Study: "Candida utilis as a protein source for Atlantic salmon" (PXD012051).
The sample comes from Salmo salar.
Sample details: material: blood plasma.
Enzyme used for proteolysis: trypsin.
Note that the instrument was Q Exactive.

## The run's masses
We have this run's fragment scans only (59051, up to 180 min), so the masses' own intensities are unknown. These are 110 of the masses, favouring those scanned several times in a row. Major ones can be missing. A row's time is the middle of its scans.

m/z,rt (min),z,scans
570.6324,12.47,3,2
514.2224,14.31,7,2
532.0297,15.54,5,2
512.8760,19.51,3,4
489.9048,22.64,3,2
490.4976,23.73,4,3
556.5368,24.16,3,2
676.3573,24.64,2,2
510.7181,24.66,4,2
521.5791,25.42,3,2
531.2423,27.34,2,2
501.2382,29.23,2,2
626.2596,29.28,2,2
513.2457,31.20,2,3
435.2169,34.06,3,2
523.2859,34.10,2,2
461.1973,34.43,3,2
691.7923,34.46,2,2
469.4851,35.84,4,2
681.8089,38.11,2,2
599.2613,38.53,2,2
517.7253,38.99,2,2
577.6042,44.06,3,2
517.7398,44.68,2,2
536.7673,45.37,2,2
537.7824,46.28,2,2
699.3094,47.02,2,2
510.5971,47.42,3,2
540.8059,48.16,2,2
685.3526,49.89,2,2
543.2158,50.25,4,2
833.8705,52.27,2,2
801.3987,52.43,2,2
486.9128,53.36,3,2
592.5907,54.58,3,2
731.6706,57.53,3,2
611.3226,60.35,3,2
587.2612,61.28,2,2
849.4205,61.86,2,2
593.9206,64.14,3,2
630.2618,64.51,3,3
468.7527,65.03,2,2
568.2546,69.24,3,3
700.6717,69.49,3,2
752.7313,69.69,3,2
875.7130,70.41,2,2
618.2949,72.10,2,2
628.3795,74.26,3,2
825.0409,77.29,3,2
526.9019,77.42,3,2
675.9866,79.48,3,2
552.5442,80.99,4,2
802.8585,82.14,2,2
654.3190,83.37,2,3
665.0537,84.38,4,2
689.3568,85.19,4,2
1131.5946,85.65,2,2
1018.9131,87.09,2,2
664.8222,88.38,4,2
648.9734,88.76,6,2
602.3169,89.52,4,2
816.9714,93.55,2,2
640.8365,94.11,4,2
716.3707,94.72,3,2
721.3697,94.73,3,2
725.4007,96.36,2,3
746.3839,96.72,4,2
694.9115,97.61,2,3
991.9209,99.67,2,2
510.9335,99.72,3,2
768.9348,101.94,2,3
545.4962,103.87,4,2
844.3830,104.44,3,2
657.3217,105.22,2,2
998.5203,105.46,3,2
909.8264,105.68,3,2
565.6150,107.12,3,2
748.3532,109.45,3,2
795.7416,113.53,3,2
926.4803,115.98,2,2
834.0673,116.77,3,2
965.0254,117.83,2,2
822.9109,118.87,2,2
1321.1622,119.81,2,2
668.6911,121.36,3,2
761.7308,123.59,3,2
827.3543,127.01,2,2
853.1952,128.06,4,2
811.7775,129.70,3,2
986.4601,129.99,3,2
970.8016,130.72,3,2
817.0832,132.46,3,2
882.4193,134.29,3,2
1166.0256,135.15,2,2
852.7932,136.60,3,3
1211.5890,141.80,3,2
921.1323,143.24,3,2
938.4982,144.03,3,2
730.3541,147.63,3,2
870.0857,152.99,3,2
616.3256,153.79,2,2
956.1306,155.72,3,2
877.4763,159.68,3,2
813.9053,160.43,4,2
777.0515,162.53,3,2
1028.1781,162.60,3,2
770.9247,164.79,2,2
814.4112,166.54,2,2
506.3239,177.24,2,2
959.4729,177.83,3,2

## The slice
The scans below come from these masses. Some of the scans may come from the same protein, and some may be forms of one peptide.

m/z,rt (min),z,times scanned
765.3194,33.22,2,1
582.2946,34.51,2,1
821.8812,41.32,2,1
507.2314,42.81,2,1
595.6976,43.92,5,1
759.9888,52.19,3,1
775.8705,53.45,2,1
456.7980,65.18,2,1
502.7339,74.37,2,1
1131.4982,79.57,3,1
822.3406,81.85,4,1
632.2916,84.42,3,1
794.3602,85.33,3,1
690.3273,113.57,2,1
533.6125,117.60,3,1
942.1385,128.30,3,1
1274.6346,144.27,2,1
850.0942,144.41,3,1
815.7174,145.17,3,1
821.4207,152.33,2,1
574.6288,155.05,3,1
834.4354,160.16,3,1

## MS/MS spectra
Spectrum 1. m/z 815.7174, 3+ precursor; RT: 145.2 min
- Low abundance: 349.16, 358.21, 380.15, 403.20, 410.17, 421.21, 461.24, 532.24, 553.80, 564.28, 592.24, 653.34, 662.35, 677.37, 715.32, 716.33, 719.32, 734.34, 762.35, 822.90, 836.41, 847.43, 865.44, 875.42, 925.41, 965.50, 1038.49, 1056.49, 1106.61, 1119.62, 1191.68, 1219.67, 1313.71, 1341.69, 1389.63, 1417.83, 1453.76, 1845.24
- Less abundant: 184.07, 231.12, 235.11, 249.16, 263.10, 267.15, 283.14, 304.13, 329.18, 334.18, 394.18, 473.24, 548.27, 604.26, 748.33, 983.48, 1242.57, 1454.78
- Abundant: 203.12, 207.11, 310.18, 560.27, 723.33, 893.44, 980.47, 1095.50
Suggested sequence: MVYLGLSEYFFDSGLYSYYK (prob. 0.99)
From: Phospholipid transfer protein-like (LOC106583677, A0A1S3P7R9)
Assigned peaks: 203.12 [a2], 231.12 [b2], 235.11 [FD-CO internal], 263.10 [FD internal], 310.18 [y2], 334.18 [YLG internal], 380.15 [SEY internal], 394.18 [b3], 410.17 [FFD internal], 421.21 [SGLY internal], 473.24 [y3], 560.27 [y4], 564.28 [b5], 677.37 [b6], 723.33 [y5], 836.41 [y6], 875.42 [b8-H2O], 893.44 [b8], 980.47 [y8], 1038.49 [b9-H2O], 1095.50 [y9], 1242.57 [y10], 1389.63 [y11]

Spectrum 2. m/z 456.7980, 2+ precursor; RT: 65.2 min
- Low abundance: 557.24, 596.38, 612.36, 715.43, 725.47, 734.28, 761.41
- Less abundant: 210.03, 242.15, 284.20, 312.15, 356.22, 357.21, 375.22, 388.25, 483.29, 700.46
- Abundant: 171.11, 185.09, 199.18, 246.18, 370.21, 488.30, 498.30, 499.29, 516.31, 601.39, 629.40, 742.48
Suggested sequence: GLLLQQIK (prob. 0.99)
From: Thrombospondin-4a (thbs4a, A0A1S3PF42)
Assigned peaks: 171.11 [b2], 284.20 [b3], 370.21 [LQQ internal], 388.25 [y3], 483.29 [LLQQ internal], 498.30 [y4-H2O], 499.29 [y4-NH3], 516.31 [y4], 629.40 [y5], 742.48 [y6]

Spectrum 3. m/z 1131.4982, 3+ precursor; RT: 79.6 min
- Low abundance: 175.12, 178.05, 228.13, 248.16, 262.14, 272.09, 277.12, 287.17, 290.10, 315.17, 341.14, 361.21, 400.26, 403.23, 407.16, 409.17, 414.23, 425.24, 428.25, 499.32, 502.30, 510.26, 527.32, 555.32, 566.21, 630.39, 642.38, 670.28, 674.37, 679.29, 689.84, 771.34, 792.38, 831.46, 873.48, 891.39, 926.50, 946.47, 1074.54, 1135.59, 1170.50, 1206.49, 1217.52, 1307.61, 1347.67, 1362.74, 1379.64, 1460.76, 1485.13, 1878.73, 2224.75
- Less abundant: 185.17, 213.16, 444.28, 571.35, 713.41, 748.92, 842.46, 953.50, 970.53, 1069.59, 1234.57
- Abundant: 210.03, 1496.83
Suggested sequence: LVVNPDQTDEDNDGVGDAC(cam)AGDFDQDKVIDR (prob. 0.90)
From: Thrombospondin-4a (thbs4a, A0A1S3PF42)
Assigned peaks: 175.12 [y1], 185.17 [a2], 213.16 [b2], 403.23 [y3], 502.30 [y4], 630.39 [y5], 689.84 [y12++], 873.48 [y7], 891.39 [y16++], 1135.59 [y9], 1307.61 [y11]

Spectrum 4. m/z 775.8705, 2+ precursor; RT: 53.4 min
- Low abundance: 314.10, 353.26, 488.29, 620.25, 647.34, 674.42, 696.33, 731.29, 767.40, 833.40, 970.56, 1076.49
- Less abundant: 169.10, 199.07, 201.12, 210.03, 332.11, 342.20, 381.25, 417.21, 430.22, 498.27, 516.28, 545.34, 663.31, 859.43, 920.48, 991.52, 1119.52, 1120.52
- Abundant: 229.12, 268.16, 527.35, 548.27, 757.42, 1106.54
Suggested sequence: DTDIDAYPDEKLR (prob. 0.99)
From: Thrombospondin-4a (thbs4a, A0A1S3PF42)
Assigned peaks: 199.07 [b2-H2O], 314.10 [b3-H2O], 332.11 [b3], 545.34 [y4], 757.42 [y6], 920.48 [y7], 991.52 [y8], 1106.54 [y9]

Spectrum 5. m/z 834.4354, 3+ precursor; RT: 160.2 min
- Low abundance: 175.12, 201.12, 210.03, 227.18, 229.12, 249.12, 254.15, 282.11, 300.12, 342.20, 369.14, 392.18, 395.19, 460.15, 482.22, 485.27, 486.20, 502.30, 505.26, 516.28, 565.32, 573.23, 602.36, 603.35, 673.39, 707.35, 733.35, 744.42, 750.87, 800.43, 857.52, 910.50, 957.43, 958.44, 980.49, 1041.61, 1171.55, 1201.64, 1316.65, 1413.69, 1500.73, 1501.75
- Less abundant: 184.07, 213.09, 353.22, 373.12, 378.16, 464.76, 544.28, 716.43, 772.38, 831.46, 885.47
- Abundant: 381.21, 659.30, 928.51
Suggested sequence: QGIVYDLLVSPDC(cam)LPDLTQGGLK (prob. 0.90)
From: Thrombospondin-4a (thbs4a, A0A1S3PF42)
Assigned peaks: 201.12 [DL-CO internal], 213.09 [PD internal], 227.18 [LL internal], 229.12 [DL internal], 282.11 [SPD-H2O internal], 300.12 [SPD internal], 342.20 [DLL internal], 373.12 [PDC(cam) internal], 378.16 [VYD internal], 381.21 [b4-NH3], 392.18 [YDL internal], 460.15 [SPDC(cam) internal], 464.76 [y9++], 485.27 [y5-NH3], 502.30 [y5], 544.28 [b5-NH3], 603.35 [y6], 659.30 [b6-NH3], 707.35 [y13++], 716.43 [y7], 750.87 [y14++], 772.38 [b7-NH3], 831.46 [y8], 885.47 [b8-NH3], 910.50 [y9-H2O], 928.51 [y9], 1041.61 [y10], 1201.64 [y11], 1316.65 [y12], 1413.69 [y13], 1500.73 [y14], 1501.75 [y14 M+1]

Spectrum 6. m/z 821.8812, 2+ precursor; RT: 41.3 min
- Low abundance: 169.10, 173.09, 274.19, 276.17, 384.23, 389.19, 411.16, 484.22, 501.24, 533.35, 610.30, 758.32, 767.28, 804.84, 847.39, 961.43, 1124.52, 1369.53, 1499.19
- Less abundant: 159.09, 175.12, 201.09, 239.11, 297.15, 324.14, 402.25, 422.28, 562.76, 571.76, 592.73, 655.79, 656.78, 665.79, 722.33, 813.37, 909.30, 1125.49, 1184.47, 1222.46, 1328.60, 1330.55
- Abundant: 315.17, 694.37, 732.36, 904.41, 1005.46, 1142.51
Suggested sequence: NSLWHTGDTNDQVR (prob. 0.99)
From: Thrombospondin-4a (thbs4a, A0A1S3PF42)
Assigned peaks: 159.09 [immonium W], 175.12 [y1], 239.11 [HT internal], 274.19 [y2], 297.15 [b3-H2O], 315.17 [b3], 324.14 [WH internal], 402.25 [y3], 484.22 [b4-NH3], 501.24 [b4], 562.76 [y10-H2O++], 571.76 [y10++], 655.79 [y11-H2O++], 722.33 [b6-NH3], 732.36 [y6], 813.37 [precursor-NH3++], 847.39 [y7], 904.41 [y8], 1005.46 [y9], 1124.52 [y10-H2O], 1125.49 [y10-NH3], 1142.51 [y10], 1328.60 [y11]

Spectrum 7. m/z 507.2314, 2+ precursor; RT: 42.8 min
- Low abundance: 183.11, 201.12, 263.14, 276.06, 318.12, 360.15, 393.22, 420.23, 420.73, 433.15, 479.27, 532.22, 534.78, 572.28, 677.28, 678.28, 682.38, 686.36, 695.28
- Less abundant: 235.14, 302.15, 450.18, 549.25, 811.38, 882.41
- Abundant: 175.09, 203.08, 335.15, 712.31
Suggested sequence: MAVYVDC(cam)R (prob. 0.99)
From: Thrombospondin-4a (thbs4a, A0A1S3PF42)
Assigned peaks: 175.09 [a2], 203.08 [b2], 235.14 [VY-CO internal], 263.14 [VY internal], 276.06 [DC(cam) internal], 302.15 [b3], 318.12 [y2-NH3], 335.15 [y2], 433.15 [y3-NH3], 450.18 [y3], 532.22 [y4-NH3], 549.25 [y4], 695.28 [y5-NH3], 712.31 [y5], 811.38 [y6], 882.41 [y7]

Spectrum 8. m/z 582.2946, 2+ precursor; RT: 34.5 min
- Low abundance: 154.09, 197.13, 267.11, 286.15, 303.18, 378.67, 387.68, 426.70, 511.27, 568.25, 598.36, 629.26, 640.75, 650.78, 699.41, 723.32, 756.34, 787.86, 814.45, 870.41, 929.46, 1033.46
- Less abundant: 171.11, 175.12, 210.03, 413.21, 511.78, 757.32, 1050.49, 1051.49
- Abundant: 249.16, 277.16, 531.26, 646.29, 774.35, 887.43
Suggested sequence: LYLQDNNQR (prob. 0.99)
From: Cartilage acidic protein 1 isoform X1 (LOC106591788, A0A1S3QEX0)
Assigned peaks: 175.12 [y1], 249.16 [a2], 277.16 [b2], 286.15 [y2-NH3], 303.18 [y2], 378.67 [y6-H2O++], 387.68 [y6++], 531.26 [y4], 629.26 [y5-NH3], 646.29 [y5], 756.34 [y6-H2O], 757.32 [y6-NH3], 774.35 [y6], 870.41 [y7-NH3], 887.43 [y7], 1050.49 [y8]

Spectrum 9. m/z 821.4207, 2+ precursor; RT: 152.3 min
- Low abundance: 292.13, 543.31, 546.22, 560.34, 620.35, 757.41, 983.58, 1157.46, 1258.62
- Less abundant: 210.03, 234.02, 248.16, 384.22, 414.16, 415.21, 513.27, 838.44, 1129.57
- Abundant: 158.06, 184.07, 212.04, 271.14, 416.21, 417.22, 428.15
Suggested sequence: (carb)-NLLEYQFMQALTK (prob. 0.90)
From: Ladderlectin (LOC106590962, A0ABM3EDF1)
Assigned peaks: 158.06 [b1], 248.16 [y2], 271.14 [b2], 292.13 [YQ internal], 384.22 [b3], 513.27 [b4], 543.31 [y5-NH3], 560.34 [y5], 838.44 [y7], 1129.57 [y9], 1258.62 [y10]

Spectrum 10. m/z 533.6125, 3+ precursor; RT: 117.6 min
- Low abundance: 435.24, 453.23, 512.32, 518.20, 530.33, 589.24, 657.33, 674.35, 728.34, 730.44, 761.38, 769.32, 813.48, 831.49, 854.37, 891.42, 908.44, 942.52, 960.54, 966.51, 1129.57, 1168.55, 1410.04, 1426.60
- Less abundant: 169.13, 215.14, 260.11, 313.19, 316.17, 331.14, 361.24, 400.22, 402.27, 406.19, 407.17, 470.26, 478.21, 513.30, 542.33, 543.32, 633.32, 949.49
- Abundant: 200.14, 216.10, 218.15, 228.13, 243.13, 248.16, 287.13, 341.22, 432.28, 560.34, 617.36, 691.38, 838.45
Relative to scan 9, the neutral mass is about 43.01 Da lighter. The peaks in common include that scan's y2, y5, y7 and y9. Moved by the same mass: scan 9's b2 to 228.13, b3 to 341.22, b4 to 470.26.
Suggested sequence: NLLEYQFMQALTK (prob. 0.99)
From: Ladderlectin (LOC106590962, A0ABM3EDF1)
Assigned peaks: 200.14 [a2], 215.14 [LT internal], 228.13 [b2], 243.13 [LE internal], 248.16 [y2], 260.11 [MQ internal], 313.19 [QAL internal], 331.14 [MQA internal], 341.22 [b3], 361.24 [y3], 406.19 [LEY internal], 407.17 [QFM internal], 432.28 [y4], 453.23 [b4-NH3], 470.26 [b4], 478.21 [FMQA internal], 542.33 [y5-H2O], 543.32 [y5-NH3], 560.34 [y5], 633.32 [b5], 674.35 [y6-NH3], 691.38 [y6], 761.38 [b6], 838.45 [y7], 891.42 [b7-NH3], 908.44 [b7], 949.49 [y8-NH3], 966.51 [y8], 1129.57 [y9]

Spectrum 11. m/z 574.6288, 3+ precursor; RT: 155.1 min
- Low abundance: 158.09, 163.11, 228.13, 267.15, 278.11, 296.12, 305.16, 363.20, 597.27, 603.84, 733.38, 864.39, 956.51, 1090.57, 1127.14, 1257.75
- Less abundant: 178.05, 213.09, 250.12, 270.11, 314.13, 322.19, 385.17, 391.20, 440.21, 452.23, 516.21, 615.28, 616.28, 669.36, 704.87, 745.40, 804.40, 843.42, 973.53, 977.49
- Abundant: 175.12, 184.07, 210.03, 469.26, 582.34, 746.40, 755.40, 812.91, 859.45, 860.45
Suggested sequence: none found

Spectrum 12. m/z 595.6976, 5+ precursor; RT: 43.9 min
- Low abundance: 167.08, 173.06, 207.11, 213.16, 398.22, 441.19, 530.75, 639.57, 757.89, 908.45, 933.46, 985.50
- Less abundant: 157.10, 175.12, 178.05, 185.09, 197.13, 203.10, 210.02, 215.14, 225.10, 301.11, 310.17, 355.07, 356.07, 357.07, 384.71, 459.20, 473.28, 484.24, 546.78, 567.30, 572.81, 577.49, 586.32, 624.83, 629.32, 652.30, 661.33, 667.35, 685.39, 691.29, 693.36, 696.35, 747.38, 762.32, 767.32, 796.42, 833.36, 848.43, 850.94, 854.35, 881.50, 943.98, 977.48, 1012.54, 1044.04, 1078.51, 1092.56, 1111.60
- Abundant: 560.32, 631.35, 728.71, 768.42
Suggested sequence: AGTTSFSHPSLADGKEHHVMIHASGLQR isolated at M+3 (prob. 0.99)
From: Thrombospondin-4a (thbs4a, A0A1S3PF42)
Assigned peaks: 175.12 [y1], 384.71 [y7++], 459.20 [SFSH internal], 473.28 [y4], 484.24 [PSLAD internal], 560.32 [y5], 567.30 [y15+++], 624.83 [y11++], 629.32 [y17+++], 631.35 [y6], 652.30 [b7], 693.36 [y12++], 757.89 [y13++], 768.42 [y7], 881.50 [y8], 1012.54 [y9], 1111.60 [y10]

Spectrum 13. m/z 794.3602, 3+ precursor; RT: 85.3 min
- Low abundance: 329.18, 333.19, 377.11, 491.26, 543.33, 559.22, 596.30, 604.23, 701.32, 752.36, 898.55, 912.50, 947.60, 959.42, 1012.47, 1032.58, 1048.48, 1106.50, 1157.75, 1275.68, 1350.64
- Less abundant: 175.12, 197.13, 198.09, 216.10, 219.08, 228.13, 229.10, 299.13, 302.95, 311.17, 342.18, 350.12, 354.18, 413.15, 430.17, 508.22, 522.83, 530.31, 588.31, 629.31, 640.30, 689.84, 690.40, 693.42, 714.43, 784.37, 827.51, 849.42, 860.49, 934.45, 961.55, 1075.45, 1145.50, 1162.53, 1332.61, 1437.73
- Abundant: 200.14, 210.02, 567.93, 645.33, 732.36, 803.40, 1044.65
Suggested sequence: NTISEC(cam)LAC(cam)GLGGNMASGPGTSAR (prob. 0.99)
From: Thrombospondin-4a (thbs4a, A0A1S3PF42)
Assigned peaks: 175.12 [y1], 198.09 [b2-H2O], 216.10 [b2], 228.13 [GLG internal], 311.17 [b3-H2O], 329.18 [b3], 333.19 [y3], 377.11 [SEC(cam) internal], 491.26 [y5], 588.31 [y6], 629.31 [y14-H2O++], 645.33 [y7], 732.36 [y8], 803.40 [y9], 934.45 [y10], 1048.48 [y11], 1145.50 [y13-NH3], 1162.53 [y13]
Likely interfering peptide: SNPMLPPHVVLAIAK (2+, m/z 793.96): 299.13 [b3], 430.17 [b4], 947.60 [y9], 1044.65 [y10]

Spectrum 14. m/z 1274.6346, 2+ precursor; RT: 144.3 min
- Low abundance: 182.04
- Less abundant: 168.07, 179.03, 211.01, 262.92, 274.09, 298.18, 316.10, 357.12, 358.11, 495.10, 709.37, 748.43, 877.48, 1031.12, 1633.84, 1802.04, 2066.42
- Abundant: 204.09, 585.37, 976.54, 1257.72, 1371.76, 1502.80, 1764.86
Suggested sequence: TTYFGTIMMMNPALVEYPISLR (prob. 0.90)
From: Phospholipid transfer protein-like (LOC106583677, A0A1S3P7R9)
Assigned peaks: 585.37 [y5], 748.43 [y6], 877.48 [y7], 976.54 [y8], 1257.72 [y11], 1371.76 [y12], 1502.80 [y13], 1633.84 [y14], 1764.86 [y15]

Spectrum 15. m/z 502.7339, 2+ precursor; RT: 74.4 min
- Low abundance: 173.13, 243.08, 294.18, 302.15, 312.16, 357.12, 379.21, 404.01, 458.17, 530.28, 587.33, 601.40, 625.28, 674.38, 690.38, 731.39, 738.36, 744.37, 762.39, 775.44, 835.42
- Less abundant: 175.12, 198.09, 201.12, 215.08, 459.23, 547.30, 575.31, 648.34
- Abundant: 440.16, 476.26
Suggested sequence: C(pyrocam)VNTAPGFR (prob. 0.75)
From: Thrombospondin-4a (thbs4a, A0A1S3PF42), if the peptide is right
Assigned peaks: 175.12 [y1], 215.08 [a2], 243.08 [b2], 302.15 [PGF internal], 357.12 [b3], 379.21 [y3], 440.16 [b4-H2O], 458.17 [b4], 459.23 [y4-NH3], 476.26 [y4], 547.30 [y5], 648.34 [y6], 744.37 [y7-H2O], 762.39 [y7]

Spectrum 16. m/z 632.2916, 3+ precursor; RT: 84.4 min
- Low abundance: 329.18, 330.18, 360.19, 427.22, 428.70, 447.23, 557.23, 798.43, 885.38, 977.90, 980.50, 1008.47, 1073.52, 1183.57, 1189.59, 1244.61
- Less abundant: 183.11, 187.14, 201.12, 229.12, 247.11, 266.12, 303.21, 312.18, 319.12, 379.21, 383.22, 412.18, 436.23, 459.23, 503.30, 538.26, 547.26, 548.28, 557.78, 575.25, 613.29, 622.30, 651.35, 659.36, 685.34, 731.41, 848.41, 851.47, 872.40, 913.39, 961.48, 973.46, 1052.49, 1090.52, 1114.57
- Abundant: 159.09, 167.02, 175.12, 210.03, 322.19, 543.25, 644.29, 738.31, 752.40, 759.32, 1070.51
Suggested sequence: IDNC(cam)PENAEVTLTDFR isolated at M+1 (prob. 0.75) or IDN(deam)C(cam)PENAEVTLTDFR (prob. 0.10) or IDNC(cam)PEN(deam)AEVTLTDFR (prob. 0.10)
Either deamidation, or the instrument picked a heavier isotope.
From: Thrombospondin-4a (thbs4a, A0A1S3PF42)
Assigned peaks (best match): 175.12 [y1], 201.12 [a2], 229.12 [b2], 322.19 [y2], 412.18 [PENA internal], 538.26 [y4], 651.35 [y5], 752.40 [y6], 851.47 [y7], 980.50 [y8]

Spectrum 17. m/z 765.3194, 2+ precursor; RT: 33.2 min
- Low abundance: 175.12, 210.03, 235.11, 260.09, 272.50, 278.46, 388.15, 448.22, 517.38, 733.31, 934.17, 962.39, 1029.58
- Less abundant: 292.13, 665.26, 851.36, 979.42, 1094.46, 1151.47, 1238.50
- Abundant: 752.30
Suggested sequence: SGFSGDQVSGC(cam)SGER (prob. 0.99)
From: Thrombospondin-4a (thbs4a, A0A1S3PF42)
Assigned peaks: 175.12 [y1], 235.11 [FS internal], 260.09 [SGD internal], 292.13 [b3], 388.15 [SGDQ internal], 448.22 [y4], 665.26 [y6], 752.30 [y7], 851.36 [y8], 962.39 [y9-NH3], 979.42 [y9], 1151.47 [y11], 1238.50 [y12]

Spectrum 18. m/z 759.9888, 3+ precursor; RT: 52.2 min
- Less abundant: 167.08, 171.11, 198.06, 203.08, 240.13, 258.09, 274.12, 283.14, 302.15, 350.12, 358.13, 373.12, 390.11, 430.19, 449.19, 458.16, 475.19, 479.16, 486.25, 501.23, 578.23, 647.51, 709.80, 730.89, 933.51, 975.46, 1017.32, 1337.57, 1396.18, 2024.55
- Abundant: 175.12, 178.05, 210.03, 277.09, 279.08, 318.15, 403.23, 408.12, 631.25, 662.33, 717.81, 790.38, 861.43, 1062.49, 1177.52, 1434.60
Suggested sequence: LC(cam)GN(deam)GQPNPC(cam)DSNAQC(cam)VVER isolated at M+2 (prob. 0.85)
From: Thrombospondin-4a (thbs4a, A0A1S3PF42)
Assigned peaks: 175.12 [y1], 274.12 [b2], 283.14 [GQP internal], 358.13 [GN(deam)GQ internal], 373.12 [PC(cam)D internal], 390.11 [C(cam)GN(deam)G internal], 403.23 [y3], 631.25 [b6], 662.33 [y5], 717.81 [y12++], 790.38 [y6], 861.43 [y7], 975.46 [y8], 1062.49 [y9], 1177.52 [y10], 1337.57 [y11], 1434.60 [y12]

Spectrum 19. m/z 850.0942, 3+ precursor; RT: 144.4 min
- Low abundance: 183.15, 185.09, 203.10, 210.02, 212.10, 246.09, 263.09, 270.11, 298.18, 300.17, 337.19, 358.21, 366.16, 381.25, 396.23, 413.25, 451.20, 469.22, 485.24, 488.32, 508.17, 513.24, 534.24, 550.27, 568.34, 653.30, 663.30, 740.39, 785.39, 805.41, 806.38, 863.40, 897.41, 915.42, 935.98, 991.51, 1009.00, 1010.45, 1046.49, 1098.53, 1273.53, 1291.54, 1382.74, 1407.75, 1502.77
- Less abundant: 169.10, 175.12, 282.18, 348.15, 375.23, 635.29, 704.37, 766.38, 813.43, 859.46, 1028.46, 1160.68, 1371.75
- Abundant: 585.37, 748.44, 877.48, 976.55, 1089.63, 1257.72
Same neutral mass as scan 14, in a different charge state and at about the same time. The peaks in common include scan 14's y5, y6, y7, y8, y11 and y12.
Suggested sequence: TTYFGTIMMMNPALVEYPISLR (prob. 0.99)
From: Phospholipid transfer protein-like (LOC106583677, A0A1S3P7R9)
Assigned peaks: 169.10 [PA internal], 175.12 [y1], 185.09 [b2-H2O], 203.10 [b2], 212.10 [NP internal], 246.09 [MN internal], 263.09 [MM internal], 282.18 [PAL internal], 298.18 [PIS internal], 348.15 [b3-H2O], 358.21 [y3-NH3], 366.16 [b3], 375.23 [y3], 381.25 [PALV internal], 396.23 [NPAL internal], 485.24 [a4], 488.32 [y4], 508.17 [MMMN internal], 513.24 [b4], 568.34 [y5-NH3], 585.37 [y5], 653.30 [b6-H2O], 748.44 [y6], 766.38 [b7-H2O], 859.46 [y7-H2O], 877.48 [y7], 897.41 [b8-H2O], 915.42 [b8], 976.55 [y8], 1028.46 [b9-H2O], 1046.49 [b9], 1089.63 [y9], 1160.68 [y10], 1257.72 [y11], 1273.53 [b11-H2O], 1291.54 [b11], 1371.75 [y12]

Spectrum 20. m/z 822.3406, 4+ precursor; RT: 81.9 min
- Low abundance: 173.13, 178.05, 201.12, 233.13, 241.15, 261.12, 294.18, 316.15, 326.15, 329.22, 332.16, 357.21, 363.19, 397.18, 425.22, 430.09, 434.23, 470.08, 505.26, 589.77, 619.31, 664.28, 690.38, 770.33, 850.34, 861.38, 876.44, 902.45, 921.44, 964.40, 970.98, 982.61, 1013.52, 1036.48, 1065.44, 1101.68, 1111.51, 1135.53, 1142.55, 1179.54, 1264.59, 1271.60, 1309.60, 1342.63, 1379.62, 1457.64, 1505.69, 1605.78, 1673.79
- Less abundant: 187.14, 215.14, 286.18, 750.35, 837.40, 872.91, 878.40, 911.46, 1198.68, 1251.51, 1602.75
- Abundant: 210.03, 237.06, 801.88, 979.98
Suggested sequence: FDYTHWNTGEPNNAGEGEDC(cam)LQMNAASEK isolated at M+1 (prob. 0.45) or FDYTHWNTGEPNN(deam)AGEGEDC(cam)LQMNAASEK (prob. 0.25) or FDYTHWNTGEPN(deam)NAGEGEDC(cam)LQMNAASEK (prob. 0.20)
Either deamidation, or the instrument picked a heavier isotope.
From: Ladderlectin (LOC106590962, A0ABM3EDF1)
Assigned peaks (best match): 363.19 [y3], 434.23 [y4], 505.26 [y5], 619.31 [y6], 664.28 [b5], 750.35 [y7], 850.34 [b6], 861.38 [y8-NH3], 878.40 [y8], 964.40 [b7], 1065.44 [b8], 1251.51 [b10]

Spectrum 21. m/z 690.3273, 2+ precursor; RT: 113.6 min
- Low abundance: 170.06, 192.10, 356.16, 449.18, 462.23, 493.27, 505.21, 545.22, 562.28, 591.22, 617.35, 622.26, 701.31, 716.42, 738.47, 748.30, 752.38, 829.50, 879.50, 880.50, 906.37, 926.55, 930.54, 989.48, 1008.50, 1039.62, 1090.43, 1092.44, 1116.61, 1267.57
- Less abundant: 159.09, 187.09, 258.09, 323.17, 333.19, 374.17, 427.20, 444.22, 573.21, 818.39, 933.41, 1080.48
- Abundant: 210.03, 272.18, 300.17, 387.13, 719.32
Suggested sequence: LWFDVPC(cam)EWK (prob. 0.99)
From: Ladderlectin (LOC106590962, A0ABM3EDF1)
Assigned peaks: 159.09 [immonium W], 258.09 [PC(cam) internal], 272.18 [a2], 300.17 [b2], 333.19 [y2], 387.13 [PC(cam)E internal], 444.22 [y3-H2O], 449.18 [WFD internal], 462.23 [y3], 573.21 [PC(cam)EW internal], 622.26 [y4], 701.31 [y5-H2O], 719.32 [y5], 818.39 [y6], 933.41 [y7], 1080.48 [y8]

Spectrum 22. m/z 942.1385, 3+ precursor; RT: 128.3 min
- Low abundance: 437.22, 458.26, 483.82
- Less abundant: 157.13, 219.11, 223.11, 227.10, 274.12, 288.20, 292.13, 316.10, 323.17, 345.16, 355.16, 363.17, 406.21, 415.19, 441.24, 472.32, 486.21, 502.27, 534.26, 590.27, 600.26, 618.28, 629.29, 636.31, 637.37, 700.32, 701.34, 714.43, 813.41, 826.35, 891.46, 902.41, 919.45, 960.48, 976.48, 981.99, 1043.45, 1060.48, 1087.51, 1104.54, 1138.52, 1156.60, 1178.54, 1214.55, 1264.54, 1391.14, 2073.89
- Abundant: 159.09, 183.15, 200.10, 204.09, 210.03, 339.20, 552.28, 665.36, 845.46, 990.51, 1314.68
Suggested sequence: ALC(cam)SWPEPPQTQLPIQYIATYSMK isolated at M+2 (prob. 0.80)
From: Interleukin-27 subunit beta (ebi3, A0A1S3MRX5), if the peptide is right
Assigned peaks: 157.13 [a2], 159.09 [immonium W], 323.17 [PPQ internal], 339.20 [QLP internal], 345.16 [b3], 552.28 [PPQTQ internal], 590.27 [a5], 600.26 [b5-H2O], 618.28 [b5], 629.29 [y5], 665.36 [PPQTQL internal], 700.32 [y6], 813.41 [y7], 826.35 [b7-H2O], 976.48 [y8], 1087.51 [y9-NH3], 1104.54 [y9], 1314.68 [y11]

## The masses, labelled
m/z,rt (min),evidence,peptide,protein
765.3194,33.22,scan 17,SGFSGDQVSGC(cam)SGER,thbs4a
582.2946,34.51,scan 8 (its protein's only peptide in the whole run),LYLQDNNQR,Cartilage acidic protein 1 isoform X1 (A0A1S3QEX0) (rests on one peptide)
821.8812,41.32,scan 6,NSLWHTGDTNDQVR,thbs4a
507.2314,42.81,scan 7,MAVYVDC(cam)R,thbs4a
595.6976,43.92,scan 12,AGTTSFSHPSLADGKEHHVMIHASGLQR isolated at M+3,thbs4a
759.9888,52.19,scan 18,LC(cam)GN(deam)GQPNPC(cam)DSNAQC(cam)VVER isolated at M+2,thbs4a
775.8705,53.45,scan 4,DTDIDAYPDEKLR,thbs4a
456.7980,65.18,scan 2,GLLLQQIK,thbs4a
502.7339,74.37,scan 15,C(pyrocam)VNTAPGFR (uncertain),"thbs4a, if the peptide is right"
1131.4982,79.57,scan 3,LVVNPDQTDEDNDGVGDAC(cam)AGDFDQDKVIDR,thbs4a
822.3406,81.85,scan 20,FDYTHWNTGEPNNAGEGEDC(cam)LQMNAASEK isolated at M+1 (uncertain),Ladderlectin (A0ABM3EDF1)
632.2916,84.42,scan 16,IDNC(cam)PENAEVTLTDFR isolated at M+1 (uncertain),thbs4a
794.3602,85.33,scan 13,NTISEC(cam)LAC(cam)GLGGNMASGPGTSAR,thbs4a
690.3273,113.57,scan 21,LWFDVPC(cam)EWK,Ladderlectin (A0ABM3EDF1)
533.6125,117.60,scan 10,NLLEYQFMQALTK,Ladderlectin (A0ABM3EDF1)
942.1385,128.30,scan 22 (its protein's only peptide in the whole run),ALC(cam)SWPEPPQTQLPIQYIATYSMK isolated at M+2 (uncertain),"ebi3, if the peptide is right (rests on one peptide)"
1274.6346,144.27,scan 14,TTYFGTIMMMNPALVEYPISLR,Phospholipid transfer protein-like (A0A1S3P7R9)
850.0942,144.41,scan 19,TTYFGTIMMMNPALVEYPISLR,Phospholipid transfer protein-like (A0A1S3P7R9)
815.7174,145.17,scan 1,MVYLGLSEYFFDSGLYSYYK,Phospholipid transfer protein-like (A0A1S3P7R9)
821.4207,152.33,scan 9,(carb)-NLLEYQFMQALTK,Ladderlectin (A0ABM3EDF1)
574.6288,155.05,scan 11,unknown,-
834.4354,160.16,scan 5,QGIVYDLLVSPDC(cam)LPDLTQGGLK,thbs4a

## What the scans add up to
- Scans 1, 14 and 19: 2 peptides of Phospholipid transfer protein-like (LOC106583677, A0A1S3P7R9). These scans cover residues 265-284 and 307-328 of its 486 residues.
- Scans 2, 3, 4, 5, 6, 7, 12, 13, 16, 17 and 18: 11 peptides of Thrombospondin-4a (thbs4a, A0A1S3PF42). These scans cover residues 24-46, 104-131, 136-143, 235-242, 249-272, 401-435, 457-469, 674-720 and 840-853 of its 946 residues. Scan 15 may belong here too.
- Scans 9, 10, 20 and 21: 3 peptides of Ladderlectin (LOC106590962, A0ABM3EDF1). These scans cover residues 97-109 and 139-177 of its 186 residues.